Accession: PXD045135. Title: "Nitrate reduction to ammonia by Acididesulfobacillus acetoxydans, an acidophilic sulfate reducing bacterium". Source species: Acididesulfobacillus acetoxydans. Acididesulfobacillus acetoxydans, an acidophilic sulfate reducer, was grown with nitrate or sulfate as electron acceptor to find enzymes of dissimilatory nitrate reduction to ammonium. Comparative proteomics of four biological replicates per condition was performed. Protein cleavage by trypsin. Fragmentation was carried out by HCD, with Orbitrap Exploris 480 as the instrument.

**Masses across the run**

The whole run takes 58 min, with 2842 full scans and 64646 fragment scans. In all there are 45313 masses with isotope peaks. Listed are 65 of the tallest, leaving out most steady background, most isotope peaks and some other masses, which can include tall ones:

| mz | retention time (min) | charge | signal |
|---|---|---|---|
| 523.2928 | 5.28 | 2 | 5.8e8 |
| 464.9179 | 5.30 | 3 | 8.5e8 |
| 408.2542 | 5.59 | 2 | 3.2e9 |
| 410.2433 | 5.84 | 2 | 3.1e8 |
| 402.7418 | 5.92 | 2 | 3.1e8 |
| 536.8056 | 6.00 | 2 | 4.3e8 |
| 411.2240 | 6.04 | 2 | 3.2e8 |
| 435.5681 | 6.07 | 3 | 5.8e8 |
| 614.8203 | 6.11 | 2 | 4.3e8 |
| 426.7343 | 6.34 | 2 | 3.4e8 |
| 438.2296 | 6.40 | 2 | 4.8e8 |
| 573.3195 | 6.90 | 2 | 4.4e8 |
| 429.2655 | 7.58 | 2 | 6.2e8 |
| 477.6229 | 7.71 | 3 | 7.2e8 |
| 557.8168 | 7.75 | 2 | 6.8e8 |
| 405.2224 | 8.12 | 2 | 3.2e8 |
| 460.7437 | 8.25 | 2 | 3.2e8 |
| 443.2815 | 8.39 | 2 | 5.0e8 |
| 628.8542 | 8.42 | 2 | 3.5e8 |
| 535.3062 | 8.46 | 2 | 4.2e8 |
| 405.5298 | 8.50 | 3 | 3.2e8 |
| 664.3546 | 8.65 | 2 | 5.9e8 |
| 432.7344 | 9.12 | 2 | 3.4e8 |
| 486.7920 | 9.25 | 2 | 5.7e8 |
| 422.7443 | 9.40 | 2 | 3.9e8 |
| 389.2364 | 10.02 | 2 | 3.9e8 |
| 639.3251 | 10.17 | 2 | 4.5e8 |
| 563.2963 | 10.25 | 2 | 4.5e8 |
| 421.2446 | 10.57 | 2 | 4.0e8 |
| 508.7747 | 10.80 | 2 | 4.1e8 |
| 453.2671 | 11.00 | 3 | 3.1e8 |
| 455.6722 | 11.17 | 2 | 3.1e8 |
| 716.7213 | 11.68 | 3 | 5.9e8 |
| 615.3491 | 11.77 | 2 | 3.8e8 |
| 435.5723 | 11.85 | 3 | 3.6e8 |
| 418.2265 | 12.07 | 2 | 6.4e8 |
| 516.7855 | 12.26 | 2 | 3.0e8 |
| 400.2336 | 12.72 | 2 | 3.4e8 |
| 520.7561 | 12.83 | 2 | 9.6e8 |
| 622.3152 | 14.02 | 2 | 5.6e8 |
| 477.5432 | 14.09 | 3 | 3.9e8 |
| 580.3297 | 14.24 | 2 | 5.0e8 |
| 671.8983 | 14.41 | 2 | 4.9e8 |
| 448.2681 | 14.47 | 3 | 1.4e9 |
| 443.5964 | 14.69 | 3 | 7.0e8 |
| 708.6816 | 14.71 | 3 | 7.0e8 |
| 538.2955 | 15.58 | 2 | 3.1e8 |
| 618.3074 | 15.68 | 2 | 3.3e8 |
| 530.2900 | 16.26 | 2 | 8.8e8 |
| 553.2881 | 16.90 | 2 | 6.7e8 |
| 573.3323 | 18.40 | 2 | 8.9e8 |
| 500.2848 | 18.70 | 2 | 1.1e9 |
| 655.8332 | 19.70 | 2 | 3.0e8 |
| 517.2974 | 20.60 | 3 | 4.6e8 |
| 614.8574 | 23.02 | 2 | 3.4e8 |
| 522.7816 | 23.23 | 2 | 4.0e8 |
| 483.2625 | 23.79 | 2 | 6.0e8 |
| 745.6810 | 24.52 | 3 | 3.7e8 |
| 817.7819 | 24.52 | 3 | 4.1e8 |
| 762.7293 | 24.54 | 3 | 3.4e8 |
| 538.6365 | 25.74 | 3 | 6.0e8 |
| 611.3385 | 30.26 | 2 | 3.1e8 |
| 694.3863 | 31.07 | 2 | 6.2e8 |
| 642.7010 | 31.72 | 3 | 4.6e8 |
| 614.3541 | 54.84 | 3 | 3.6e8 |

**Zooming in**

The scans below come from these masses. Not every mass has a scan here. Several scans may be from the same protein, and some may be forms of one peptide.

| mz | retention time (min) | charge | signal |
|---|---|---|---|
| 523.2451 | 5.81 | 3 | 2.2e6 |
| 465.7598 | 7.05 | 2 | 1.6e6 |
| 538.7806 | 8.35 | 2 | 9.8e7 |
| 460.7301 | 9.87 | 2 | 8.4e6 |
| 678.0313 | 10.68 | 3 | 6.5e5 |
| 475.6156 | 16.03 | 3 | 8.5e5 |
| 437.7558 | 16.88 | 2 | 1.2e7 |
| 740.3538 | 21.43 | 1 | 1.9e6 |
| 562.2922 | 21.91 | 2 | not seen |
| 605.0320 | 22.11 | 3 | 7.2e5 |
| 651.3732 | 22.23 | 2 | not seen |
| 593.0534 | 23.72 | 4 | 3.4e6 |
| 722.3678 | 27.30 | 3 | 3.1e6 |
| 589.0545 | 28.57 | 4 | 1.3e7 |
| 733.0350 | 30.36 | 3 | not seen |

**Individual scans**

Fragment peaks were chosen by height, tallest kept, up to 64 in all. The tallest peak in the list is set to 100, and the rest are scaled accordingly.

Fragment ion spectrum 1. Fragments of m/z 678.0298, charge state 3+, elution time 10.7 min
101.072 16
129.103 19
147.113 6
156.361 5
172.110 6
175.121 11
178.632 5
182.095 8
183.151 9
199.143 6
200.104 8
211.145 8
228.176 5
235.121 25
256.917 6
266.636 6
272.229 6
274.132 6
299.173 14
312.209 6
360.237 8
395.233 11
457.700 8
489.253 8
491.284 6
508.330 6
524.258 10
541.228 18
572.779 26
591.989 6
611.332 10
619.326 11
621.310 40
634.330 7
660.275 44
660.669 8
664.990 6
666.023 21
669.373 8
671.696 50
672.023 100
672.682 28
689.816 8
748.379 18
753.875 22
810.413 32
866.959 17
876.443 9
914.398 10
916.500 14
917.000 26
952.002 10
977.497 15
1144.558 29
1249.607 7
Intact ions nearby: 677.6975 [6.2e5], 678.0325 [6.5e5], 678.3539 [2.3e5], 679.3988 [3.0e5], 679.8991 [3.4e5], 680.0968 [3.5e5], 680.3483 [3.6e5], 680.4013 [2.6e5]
Matched peaks:
175.12 y(1) +R
360.24 y(3) +GK
491.28 y(4) +M
619.33 y(5) +Q
748.38 y(6) +E
876.44 y(7) +Q
977.50 y(8) +T
489.25 y(8)^2+
1249.61 y(11) +SGQ
689.82 y(12)^2+ +E
753.88 y(13)^2+ +K
810.41 y(14)^2+ +L
866.96 y(15)^2+ +I
916.50 y(16)^2+ +V
611.33 y(16)^3+
952.00 y(17)^2+ +A
200.10 b(2) +QA
299.17 b(3) +V
1144.56 y(10)-H2O
572.78 y(10)-H2O^2+
182.10 b(2)-H2O
395.23 b(4)-NH3
101.07 a(1)
172.11 a(2)
671.70 precursor-H2O^3+
672.02 precursor-NH3^3+
917.00 y(16)^2+ M+1
Peptide call: QAVILKESGQTQEQMGKR selected as M+1
Probability correct: 99%

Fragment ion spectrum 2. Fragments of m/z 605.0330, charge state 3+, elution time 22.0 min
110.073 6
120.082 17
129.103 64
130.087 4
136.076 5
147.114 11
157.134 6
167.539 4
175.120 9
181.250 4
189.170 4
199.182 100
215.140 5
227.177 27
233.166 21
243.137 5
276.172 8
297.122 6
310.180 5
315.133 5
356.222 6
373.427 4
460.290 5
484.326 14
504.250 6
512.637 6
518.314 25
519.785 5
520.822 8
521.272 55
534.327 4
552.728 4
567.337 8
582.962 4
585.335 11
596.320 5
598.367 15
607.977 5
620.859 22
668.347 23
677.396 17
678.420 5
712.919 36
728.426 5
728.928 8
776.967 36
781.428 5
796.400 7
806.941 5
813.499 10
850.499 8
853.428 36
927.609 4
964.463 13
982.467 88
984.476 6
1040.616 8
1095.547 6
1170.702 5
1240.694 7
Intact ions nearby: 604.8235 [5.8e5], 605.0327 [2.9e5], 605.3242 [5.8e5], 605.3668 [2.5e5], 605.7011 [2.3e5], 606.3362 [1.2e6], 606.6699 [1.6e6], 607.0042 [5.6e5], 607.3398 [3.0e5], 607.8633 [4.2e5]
Matched peaks:
175.12 y(1) +R
484.33 y(4) +PVL
598.37 y(5) +N
813.50 y(7) +SK
1040.62 y(10) +GGL
520.82 y(10)^2+
585.34 y(11)^2+ +E
1240.69 y(12) +A
620.86 y(12)^2+
677.40 y(13)^2+ +I
712.92 y(14)^2+ +A
776.97 y(15)^2+ +K
518.31 y(15)^3+
850.50 y(16)^2+ +F
567.34 y(16)^3+
460.29 b(4)
233.17 a(2)
315.13 internal AEGG
120.08 immonium F
Peptide call: IFKAIAEGGLSKNPVLR
Probability correct: 99%
Another precursor seems to contribute: LIEGQFPNYK (2+, m/z 604.82): y(1) 147.11, b(2) 227.18, y(2) 310.18, b(3) 356.22, y(4) 521.27, y(5) 668.35, y(6) 796.40, y(7) 853.43, y(8) 982.47, y(9) 1095.55

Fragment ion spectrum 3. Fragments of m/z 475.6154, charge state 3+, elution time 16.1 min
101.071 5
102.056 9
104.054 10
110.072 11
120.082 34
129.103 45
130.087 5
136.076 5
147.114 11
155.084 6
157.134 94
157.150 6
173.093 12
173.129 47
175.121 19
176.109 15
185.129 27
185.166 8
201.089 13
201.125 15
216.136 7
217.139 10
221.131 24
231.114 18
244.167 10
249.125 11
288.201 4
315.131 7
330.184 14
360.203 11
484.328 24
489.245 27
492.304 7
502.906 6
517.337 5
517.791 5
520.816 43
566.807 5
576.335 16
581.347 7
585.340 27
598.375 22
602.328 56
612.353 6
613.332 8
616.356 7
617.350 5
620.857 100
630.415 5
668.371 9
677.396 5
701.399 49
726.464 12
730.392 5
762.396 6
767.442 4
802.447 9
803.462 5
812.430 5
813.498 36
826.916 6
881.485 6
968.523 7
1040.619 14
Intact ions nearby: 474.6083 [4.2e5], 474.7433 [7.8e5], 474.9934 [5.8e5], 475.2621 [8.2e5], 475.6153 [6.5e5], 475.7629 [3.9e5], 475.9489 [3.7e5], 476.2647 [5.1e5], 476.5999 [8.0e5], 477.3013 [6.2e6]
Relative to scan 2, the neutral mass is about 388.25 Da lighter. Shared peaks include scan 2's y(4), y(5), y(7), y(10), y(10)^2+, y(11)^2+, y(12)^2+ and y(13)^2+.
Matched peaks:
175.12 y(1) +R
288.20 y(2) +L
484.33 y(4) +PV
598.38 y(5) +N
726.46 y(6) +K
813.50 y(7) +S
492.30 y(9)^2+ +GL
1040.62 y(10) +G
520.82 y(10)^2+
585.34 y(11)^2+ +E
620.86 y(12)^2+ +A
677.40 y(13)^2+ +I
185.13 b(2) +AI
581.35 y(5)-NH3
576.34 y(11)-H2O^2+
617.35 b(13)-NH3^2+
157.13 a(2)
173.09 internal AE-CO
201.09 internal AE
216.14 internal SK
315.13 internal AEGG
102.06 immonium E
Peptide call: AIAEGGLSKNPVLR
Probability correct: 99%
Another precursor seems to contribute: TVSGLSNVSHSLPK (3+, m/z 475.93): y(1) 147.11, b(2) 201.13, y(2) 244.17, y(6) 668.37, y(7) 767.44, y(8) 881.49, y(9) 968.52

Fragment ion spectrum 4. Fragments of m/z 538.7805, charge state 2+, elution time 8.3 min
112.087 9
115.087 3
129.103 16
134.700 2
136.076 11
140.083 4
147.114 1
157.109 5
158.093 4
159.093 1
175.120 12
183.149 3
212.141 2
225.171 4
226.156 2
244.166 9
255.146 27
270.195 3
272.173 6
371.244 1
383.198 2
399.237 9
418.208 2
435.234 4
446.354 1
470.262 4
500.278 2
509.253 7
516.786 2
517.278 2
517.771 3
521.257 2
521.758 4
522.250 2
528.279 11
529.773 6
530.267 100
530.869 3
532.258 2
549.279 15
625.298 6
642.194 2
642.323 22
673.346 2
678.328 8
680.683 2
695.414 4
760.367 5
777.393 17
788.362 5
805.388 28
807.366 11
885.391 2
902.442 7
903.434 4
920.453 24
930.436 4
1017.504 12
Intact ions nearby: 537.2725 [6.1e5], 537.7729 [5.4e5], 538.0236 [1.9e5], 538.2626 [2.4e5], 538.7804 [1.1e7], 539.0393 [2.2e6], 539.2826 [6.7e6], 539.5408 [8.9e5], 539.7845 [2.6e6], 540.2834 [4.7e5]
Matched peaks:
175.12 y(1) +R
272.17 y(2) +P
435.23 y(3) +Y
549.28 y(4) +N
678.33 y(5) +E
807.37 y(6) +E
920.45 y(7) +L
270.20 b(2) +RL
399.24 b(3) +E
528.28 b(4) +E
642.32 b(5) +N
805.39 b(6) +Y
902.44 b(7) +P
157.11 y(1)-H2O
158.09 y(1)-NH3
255.15 y(2)-NH3
418.21 y(3)-NH3
532.26 y(4)-NH3
903.43 y(7)-NH3
625.30 b(5)-NH3
788.36 b(6)-NH3
371.24 a(3)
777.39 a(6)
529.77 precursor-H2O^2+
530.27 precursor-NH3^2+
112.09 immonium R-NH3
136.08 immonium Y
Peptide call: RLEENYPR
Probability correct: 99%

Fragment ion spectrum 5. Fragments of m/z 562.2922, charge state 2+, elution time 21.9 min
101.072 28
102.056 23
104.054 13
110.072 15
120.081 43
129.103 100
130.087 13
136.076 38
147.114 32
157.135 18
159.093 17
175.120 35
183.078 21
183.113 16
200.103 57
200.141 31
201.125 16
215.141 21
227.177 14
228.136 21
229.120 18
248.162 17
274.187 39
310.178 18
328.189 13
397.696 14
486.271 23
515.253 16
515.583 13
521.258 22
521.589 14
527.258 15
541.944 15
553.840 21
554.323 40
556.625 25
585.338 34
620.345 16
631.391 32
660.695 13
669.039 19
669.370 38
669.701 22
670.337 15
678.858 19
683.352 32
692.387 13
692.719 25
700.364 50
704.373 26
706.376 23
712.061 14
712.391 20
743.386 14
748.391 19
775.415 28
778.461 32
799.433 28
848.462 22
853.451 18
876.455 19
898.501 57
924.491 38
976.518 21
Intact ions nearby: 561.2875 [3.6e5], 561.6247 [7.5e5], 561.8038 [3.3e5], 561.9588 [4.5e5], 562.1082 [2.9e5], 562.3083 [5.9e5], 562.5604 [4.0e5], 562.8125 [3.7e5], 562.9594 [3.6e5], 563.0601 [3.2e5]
Matched peaks:
147.11 y(1) +K
310.18 y(2) +Y
683.35 y(5) +MEL
853.45 y(7) +AV
924.49 y(8) +A
200.10 b(2) +AQ
129.10 y(1)-H2O
130.09 y(1)-NH3
183.08 b(2)-NH3
101.07 immonium Q
102.06 immonium E
104.05 immonium M
136.08 immonium Y
Peptide call: AQAAVMELYK
Probability correct: 90%

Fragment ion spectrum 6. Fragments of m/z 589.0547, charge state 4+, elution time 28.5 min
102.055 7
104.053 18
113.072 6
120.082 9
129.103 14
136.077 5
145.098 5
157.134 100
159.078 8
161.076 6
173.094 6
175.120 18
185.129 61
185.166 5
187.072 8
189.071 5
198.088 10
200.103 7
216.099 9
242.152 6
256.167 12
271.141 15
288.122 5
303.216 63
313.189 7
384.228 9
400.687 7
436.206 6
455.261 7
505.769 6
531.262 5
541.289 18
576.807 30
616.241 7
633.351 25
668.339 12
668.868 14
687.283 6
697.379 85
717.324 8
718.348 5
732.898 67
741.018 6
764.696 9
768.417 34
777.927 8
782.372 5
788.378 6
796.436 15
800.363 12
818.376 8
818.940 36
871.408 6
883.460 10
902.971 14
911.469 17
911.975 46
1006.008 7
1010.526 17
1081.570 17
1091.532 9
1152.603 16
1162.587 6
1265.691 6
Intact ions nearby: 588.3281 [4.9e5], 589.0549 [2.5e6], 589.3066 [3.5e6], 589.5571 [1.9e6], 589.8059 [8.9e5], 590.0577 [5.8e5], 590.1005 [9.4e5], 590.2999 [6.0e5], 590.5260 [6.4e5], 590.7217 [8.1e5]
Matched peaks:
175.12 y(1) +R
303.22 y(2) +K
668.34 y(5) +SYD
796.44 y(6) +K
911.47 y(7) +D
1010.53 y(8) +V
505.77 y(8)^2+
1081.57 y(9) +A
541.29 y(9)^2+
1152.60 y(10) +A
576.81 y(10)^2+
1265.69 y(11) +L
633.35 y(11)^2+
668.87 y(12)^2+ +A
697.38 y(13)^2+ +G
732.90 y(14)^2+ +A
768.42 y(15)^2+ +A
818.94 y(16)^2+ +T
883.46 y(17)^2+ +E
911.98 y(18)^2+ +G
1006.01 y(20)^2+ +GM
185.13 b(2) +AL
256.17 b(3) +A
531.26 b(6) +SGM
717.32 b(8) +GE
818.38 b(9) +T
902.97 y(18)-H2O^2+
800.36 b(9)-H2O
871.41 b(10)-H2O
157.13 a(2)
145.10 internal TA-CO
159.08 internal AS
161.08 internal GM-CO
173.09 internal TA
187.07 internal GE
189.07 internal GM
198.09 internal ASG-H2O
200.10 internal AAG
216.10 internal ASG
242.15 internal GAL
271.14 internal AAGA
288.12 internal GET
313.19 internal AGAL
102.06 immonium E
104.05 immonium M
136.08 immonium Y
Peptide call: ALASGMGETAAGALAAVDKSYDKR
Probability correct: 99%

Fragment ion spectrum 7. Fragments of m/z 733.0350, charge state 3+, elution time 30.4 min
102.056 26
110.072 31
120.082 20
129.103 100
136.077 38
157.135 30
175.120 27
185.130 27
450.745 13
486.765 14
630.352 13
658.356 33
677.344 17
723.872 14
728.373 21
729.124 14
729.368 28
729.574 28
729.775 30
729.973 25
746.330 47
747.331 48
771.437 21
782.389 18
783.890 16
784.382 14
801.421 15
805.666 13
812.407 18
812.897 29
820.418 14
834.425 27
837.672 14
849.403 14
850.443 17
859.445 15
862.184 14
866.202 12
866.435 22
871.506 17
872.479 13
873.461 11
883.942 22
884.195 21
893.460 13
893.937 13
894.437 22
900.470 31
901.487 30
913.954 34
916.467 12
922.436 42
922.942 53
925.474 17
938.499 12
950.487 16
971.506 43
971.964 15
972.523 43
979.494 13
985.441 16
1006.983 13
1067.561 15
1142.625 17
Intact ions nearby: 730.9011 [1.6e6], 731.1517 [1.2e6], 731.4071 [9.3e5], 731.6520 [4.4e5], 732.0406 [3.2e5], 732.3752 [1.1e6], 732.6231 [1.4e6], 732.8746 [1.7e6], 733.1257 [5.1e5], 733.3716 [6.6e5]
Matched peaks:
925.47 y(8)
1006.98 y(21)^2+
185.13 b(2) +AL
129.10 y(1)-H2O
834.43 b(19)-H2O^2+
157.14 a(2)
102.06 immonium E
136.08 immonium Y
Peptide call: ALASGMGETAAGALAAVDKSYDK
Probability correct: 60%

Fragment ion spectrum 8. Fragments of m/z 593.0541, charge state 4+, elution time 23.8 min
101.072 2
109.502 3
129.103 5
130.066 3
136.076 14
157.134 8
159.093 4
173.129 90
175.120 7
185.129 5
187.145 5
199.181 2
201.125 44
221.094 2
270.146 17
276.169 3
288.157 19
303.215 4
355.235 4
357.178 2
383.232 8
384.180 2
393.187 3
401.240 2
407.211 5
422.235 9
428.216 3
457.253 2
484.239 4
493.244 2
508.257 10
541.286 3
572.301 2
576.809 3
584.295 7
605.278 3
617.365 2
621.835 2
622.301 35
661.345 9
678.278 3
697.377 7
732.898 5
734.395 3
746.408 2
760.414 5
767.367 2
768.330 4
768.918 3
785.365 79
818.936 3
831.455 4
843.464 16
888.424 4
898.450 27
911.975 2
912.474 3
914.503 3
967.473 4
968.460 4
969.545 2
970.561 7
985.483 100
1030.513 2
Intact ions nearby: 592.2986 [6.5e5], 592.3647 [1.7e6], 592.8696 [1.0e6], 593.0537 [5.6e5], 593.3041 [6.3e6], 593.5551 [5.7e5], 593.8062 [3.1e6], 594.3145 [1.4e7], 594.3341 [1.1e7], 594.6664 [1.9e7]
Against scan 6, this peptide measures about 16.00 Da heavier. The peaks in common include that scan's y(1), y(2), y(9)^2+, y(10)^2+, y(13)^2+, y(14)^2+, y(16)^2+ and y(18)^2+.
Matched peaks:
175.12 y(1) +R
303.22 y(2) +K
541.29 y(9)^2+
576.81 y(10)^2+ +A
697.38 y(13)^2+ +GAL
732.90 y(14)^2+ +A
818.94 y(16)^2+ +TA
911.98 y(18)^2+ +GE
985.48 y(19)^2+ +M[+15.9949]
185.13 b(2) +AL
967.47 b(21)-H2O^2+
157.13 a(2)
355.24 internal LAAV
357.18 internal AAVD
136.08 immonium Y
912.47 y(18)^2+ M+1
Peptide call: ALASGM[+15.9949]GETAAGALAAVDKSYDKR
Probability correct: 90%

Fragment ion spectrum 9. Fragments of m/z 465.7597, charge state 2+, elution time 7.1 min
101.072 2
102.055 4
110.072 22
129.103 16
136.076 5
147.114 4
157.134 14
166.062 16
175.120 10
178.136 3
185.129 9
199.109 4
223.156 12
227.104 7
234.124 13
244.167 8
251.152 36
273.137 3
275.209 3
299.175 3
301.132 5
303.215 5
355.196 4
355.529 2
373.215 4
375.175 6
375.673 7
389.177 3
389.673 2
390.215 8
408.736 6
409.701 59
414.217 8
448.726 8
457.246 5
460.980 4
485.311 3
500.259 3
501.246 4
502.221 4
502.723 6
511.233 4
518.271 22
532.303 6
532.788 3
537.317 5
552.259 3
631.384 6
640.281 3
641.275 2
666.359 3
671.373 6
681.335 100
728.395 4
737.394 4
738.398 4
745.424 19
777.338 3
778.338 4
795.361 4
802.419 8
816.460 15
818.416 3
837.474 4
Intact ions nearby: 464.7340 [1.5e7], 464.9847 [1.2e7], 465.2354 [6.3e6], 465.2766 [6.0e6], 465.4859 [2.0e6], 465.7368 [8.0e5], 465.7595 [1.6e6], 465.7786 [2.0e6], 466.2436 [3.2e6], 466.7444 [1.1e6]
Matched peaks:
147.11 y(1) +K
244.17 y(2) +P
485.31 y(4) +LQ
671.37 y(6) +AD
802.42 y(7) +M
129.10 y(1)-H2O
355.20 y(3)-NH3
457.25 precursor-NH3^2+
101.07 immonium Q
Peptide call: KMADLQPK
Probability correct: 90%

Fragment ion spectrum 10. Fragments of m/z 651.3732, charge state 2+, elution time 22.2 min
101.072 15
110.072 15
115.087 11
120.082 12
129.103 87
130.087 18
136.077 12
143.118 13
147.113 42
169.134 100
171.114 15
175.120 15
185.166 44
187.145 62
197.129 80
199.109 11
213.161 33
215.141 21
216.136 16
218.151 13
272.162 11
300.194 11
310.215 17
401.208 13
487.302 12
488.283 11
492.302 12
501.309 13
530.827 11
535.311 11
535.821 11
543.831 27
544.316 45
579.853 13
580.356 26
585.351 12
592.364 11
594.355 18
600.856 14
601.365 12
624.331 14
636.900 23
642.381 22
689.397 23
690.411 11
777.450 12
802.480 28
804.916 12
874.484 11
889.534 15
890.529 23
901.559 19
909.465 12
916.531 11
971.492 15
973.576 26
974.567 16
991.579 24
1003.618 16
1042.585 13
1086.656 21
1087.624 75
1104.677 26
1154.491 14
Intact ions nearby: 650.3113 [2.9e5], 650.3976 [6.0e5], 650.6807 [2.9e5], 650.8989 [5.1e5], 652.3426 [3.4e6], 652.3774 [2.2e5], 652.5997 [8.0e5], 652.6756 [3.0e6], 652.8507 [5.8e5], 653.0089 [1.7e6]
Matched peaks:
147.11 y(1) +K
689.40 y(6)
802.48 y(7) +L
901.56 y(8) +V
1087.62 y(10) +GE
544.32 y(10)^2+
600.86 y(11)^2+ +L
215.14 b(2) +TL
272.16 b(3) +G
401.21 b(4) +E
129.10 y(1)-H2O
130.09 y(1)-NH3
300.19 y(3)-NH3
585.35 y(5)-NH3
535.31 y(10)-H2O^2+
197.13 b(2)-H2O
187.15 a(2)
642.38 precursor-H2O^2+
Peptide call: TLGEVLSREGIK
Probability correct: 90%

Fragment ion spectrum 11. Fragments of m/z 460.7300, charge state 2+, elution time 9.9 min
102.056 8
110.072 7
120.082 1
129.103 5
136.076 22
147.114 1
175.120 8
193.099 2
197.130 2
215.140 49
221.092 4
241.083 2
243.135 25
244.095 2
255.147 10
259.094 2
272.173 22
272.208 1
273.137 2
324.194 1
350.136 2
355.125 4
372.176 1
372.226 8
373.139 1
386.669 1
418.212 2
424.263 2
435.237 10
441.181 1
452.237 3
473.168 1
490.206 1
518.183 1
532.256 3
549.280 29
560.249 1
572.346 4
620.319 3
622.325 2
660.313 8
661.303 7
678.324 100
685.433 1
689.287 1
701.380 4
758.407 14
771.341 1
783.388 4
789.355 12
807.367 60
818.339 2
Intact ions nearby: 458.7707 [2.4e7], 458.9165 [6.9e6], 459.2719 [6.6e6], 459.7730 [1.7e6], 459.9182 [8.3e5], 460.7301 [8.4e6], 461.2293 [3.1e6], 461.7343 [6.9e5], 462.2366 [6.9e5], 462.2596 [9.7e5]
Relative to scan 4, the neutral mass is about 156.10 Da lighter. The peaks in common include that scan's y(1), y(2), y(3), y(4), y(5) and y(6). Moved by the same mass: scan 4's b(3) to 243.14 (b(2) here), b(4) to 372.18 (b(3) here).
Matched peaks:
175.12 y(1) +R
272.17 y(2) +P
435.24 y(3) +Y
549.28 y(4) +N
678.32 y(5) +E
807.37 y(6) +E
243.14 b(2) +LE
372.18 b(3) +E
255.15 y(2)-NH3
418.21 y(3)-NH3
532.26 y(4)-NH3
660.31 y(5)-H2O
661.30 y(5)-NH3
789.36 y(6)-H2O
215.14 a(2)
241.08 internal EE-H2O
244.10 internal EN
259.09 internal EE
355.13 internal EEN-H2O
373.14 internal EEN
102.06 immonium E
136.08 immonium Y
Peptide call: LEENYPR
Probability correct: 99%
Another precursor seems to contribute: YGELSPGAK (2+, m/z 461.24): y(1) 147.11, b(2) 221.09, b(3) 350.14, y(4) 372.23, y(6) 572.35, y(8) 758.41

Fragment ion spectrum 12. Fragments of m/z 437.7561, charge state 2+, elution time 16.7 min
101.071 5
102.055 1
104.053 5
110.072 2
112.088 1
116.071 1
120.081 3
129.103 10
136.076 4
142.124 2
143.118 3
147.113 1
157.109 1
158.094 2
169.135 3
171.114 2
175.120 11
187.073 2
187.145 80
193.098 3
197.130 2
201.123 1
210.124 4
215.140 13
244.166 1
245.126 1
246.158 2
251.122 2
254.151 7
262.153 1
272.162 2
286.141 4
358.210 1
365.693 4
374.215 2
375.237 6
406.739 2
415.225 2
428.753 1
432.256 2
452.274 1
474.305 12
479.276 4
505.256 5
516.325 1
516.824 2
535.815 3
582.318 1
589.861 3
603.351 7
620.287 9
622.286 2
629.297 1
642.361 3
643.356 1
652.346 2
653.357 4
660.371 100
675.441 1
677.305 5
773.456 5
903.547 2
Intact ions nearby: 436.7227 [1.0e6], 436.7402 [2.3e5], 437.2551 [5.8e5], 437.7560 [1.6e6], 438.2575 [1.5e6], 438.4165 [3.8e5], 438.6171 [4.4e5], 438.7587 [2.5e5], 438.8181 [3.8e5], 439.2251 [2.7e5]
Against scan 10, this peptide measures about 427.23 Da lighter. Shared peaks include scan 10's b(2) and b(3). Shifted by that mass: scan 10's y(7) to 375.24 (y(3) here).
Matched peaks:
175.12 y(1) +R
262.15 y(2) +S
375.24 y(3) +L
474.31 y(4) +V
603.35 y(5) +E
660.37 y(6) +G
773.46 y(7) +L
215.14 b(2) +TL
272.16 b(3) +G
157.11 y(1)-H2O
158.09 y(1)-NH3
245.13 y(2)-NH3
358.21 y(3)-NH3
642.36 y(6)-H2O
197.13 b(2)-H2O
254.15 b(3)-H2O
187.15 a(2)
244.17 a(3)
428.75 precursor-H2O^2+
143.12 internal LG-CO
171.11 internal LG
187.07 internal GE
201.12 internal LS
286.14 internal GEV
102.06 immonium E
112.09 immonium R-NH3
Peptide call: TLGEVLSR
Probability correct: 99%

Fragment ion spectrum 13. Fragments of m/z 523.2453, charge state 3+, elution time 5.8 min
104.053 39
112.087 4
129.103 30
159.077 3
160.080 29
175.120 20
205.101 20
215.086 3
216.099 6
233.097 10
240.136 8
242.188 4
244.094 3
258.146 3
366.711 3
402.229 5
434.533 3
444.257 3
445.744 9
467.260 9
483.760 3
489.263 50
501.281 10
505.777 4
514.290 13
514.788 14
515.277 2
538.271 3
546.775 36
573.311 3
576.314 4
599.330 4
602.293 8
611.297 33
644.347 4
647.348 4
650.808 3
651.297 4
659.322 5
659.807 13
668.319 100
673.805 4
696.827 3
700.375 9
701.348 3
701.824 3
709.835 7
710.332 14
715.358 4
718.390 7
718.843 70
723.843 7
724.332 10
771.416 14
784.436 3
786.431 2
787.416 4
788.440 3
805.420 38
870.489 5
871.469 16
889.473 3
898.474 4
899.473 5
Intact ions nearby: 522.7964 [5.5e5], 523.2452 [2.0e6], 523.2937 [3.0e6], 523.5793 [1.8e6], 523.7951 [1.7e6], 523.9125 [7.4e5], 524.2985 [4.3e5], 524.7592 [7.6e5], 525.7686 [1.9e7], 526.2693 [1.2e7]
Matched peaks:
175.12 y(1) +R
366.71 y(7)^2+
402.23 y(8)^2+ +A
445.74 y(9)^2+ +S
489.26 y(10)^2+ +S
546.78 y(11)^2+ +D
611.30 y(12)^2+ +E
668.32 y(13)^2+ +N
718.84 y(14)^2+ +T
233.10 b(2) +MT
573.31 y(5)-NH3
644.35 y(6)-NH3
786.43 y(8)-NH3
602.29 y(12)-H2O^2+
659.81 y(13)-NH3^2+
709.84 y(14)-H2O^2+
710.33 y(14)-NH3^2+
215.09 b(2)-H2O
205.10 a(2)
159.08 internal SA
216.10 internal TN
244.09 internal NE
104.05 immonium M
112.09 immonium R-NH3
Peptide call: MTNEDSSAAATASRR
Probability correct: 99%

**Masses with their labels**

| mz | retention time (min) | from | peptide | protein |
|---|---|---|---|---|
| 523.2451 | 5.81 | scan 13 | MTNEDSSAAATASRR | gpmI |
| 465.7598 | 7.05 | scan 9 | KMADLQPK | Membrane insertase OXA1/ALB3/YidC (A0A8S0W6G3) |
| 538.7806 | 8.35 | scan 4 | RLEENYPR | gpmI |
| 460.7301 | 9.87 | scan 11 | LEENYPR | gpmI |
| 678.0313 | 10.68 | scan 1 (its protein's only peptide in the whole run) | QAVILKESGQTQEQMGKR selected as M+1 | RNA polymerase sigma factor, region 3/4 (A0A8S0WL96) (rests on one peptide) |
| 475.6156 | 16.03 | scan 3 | AIAEGGLSKNPVLR | gpmI |
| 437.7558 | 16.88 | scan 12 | TLGEVLSR | gpmI |
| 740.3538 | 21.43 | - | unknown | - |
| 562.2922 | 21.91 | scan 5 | AQAAVMELYK | Membrane insertase OXA1/ALB3/YidC (A0A8S0W6G3) |
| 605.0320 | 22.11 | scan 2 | IFKAIAEGGLSKNPVLR | gpmI |
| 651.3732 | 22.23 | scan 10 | TLGEVLSREGIK | gpmI |
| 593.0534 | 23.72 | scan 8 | ALASGM[+15.9949]GETAAGALAAVDKSYDKR | gpmI |
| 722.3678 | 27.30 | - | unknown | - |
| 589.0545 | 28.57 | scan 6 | ALASGMGETAAGALAAVDKSYDKR | gpmI |
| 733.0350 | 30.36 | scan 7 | ALASGMGETAAGALAAVDKSYDK (uncertain) | gpmI, if the peptide is right |

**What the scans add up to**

- Scans 2, 3, 4, 6, 8, 10, 11, 12 and 13: 8 peptides of 2,3-bisphosphoglycerate-independent phosphoglycerate mutase (gpmI, A0A8S0X310). These scans cover residues 1-15, 48-55, 95-111, 217-240 and 327-338 of its 525 residues. Scan 7 may belong here too.
- Scans 5 and 9: 2 peptides of Membrane insertase OXA1/ALB3/YidC (DEACI_0448, A0A8S0W6G3). These scans cover residues 55-62 and 77-86 of its 217 residues.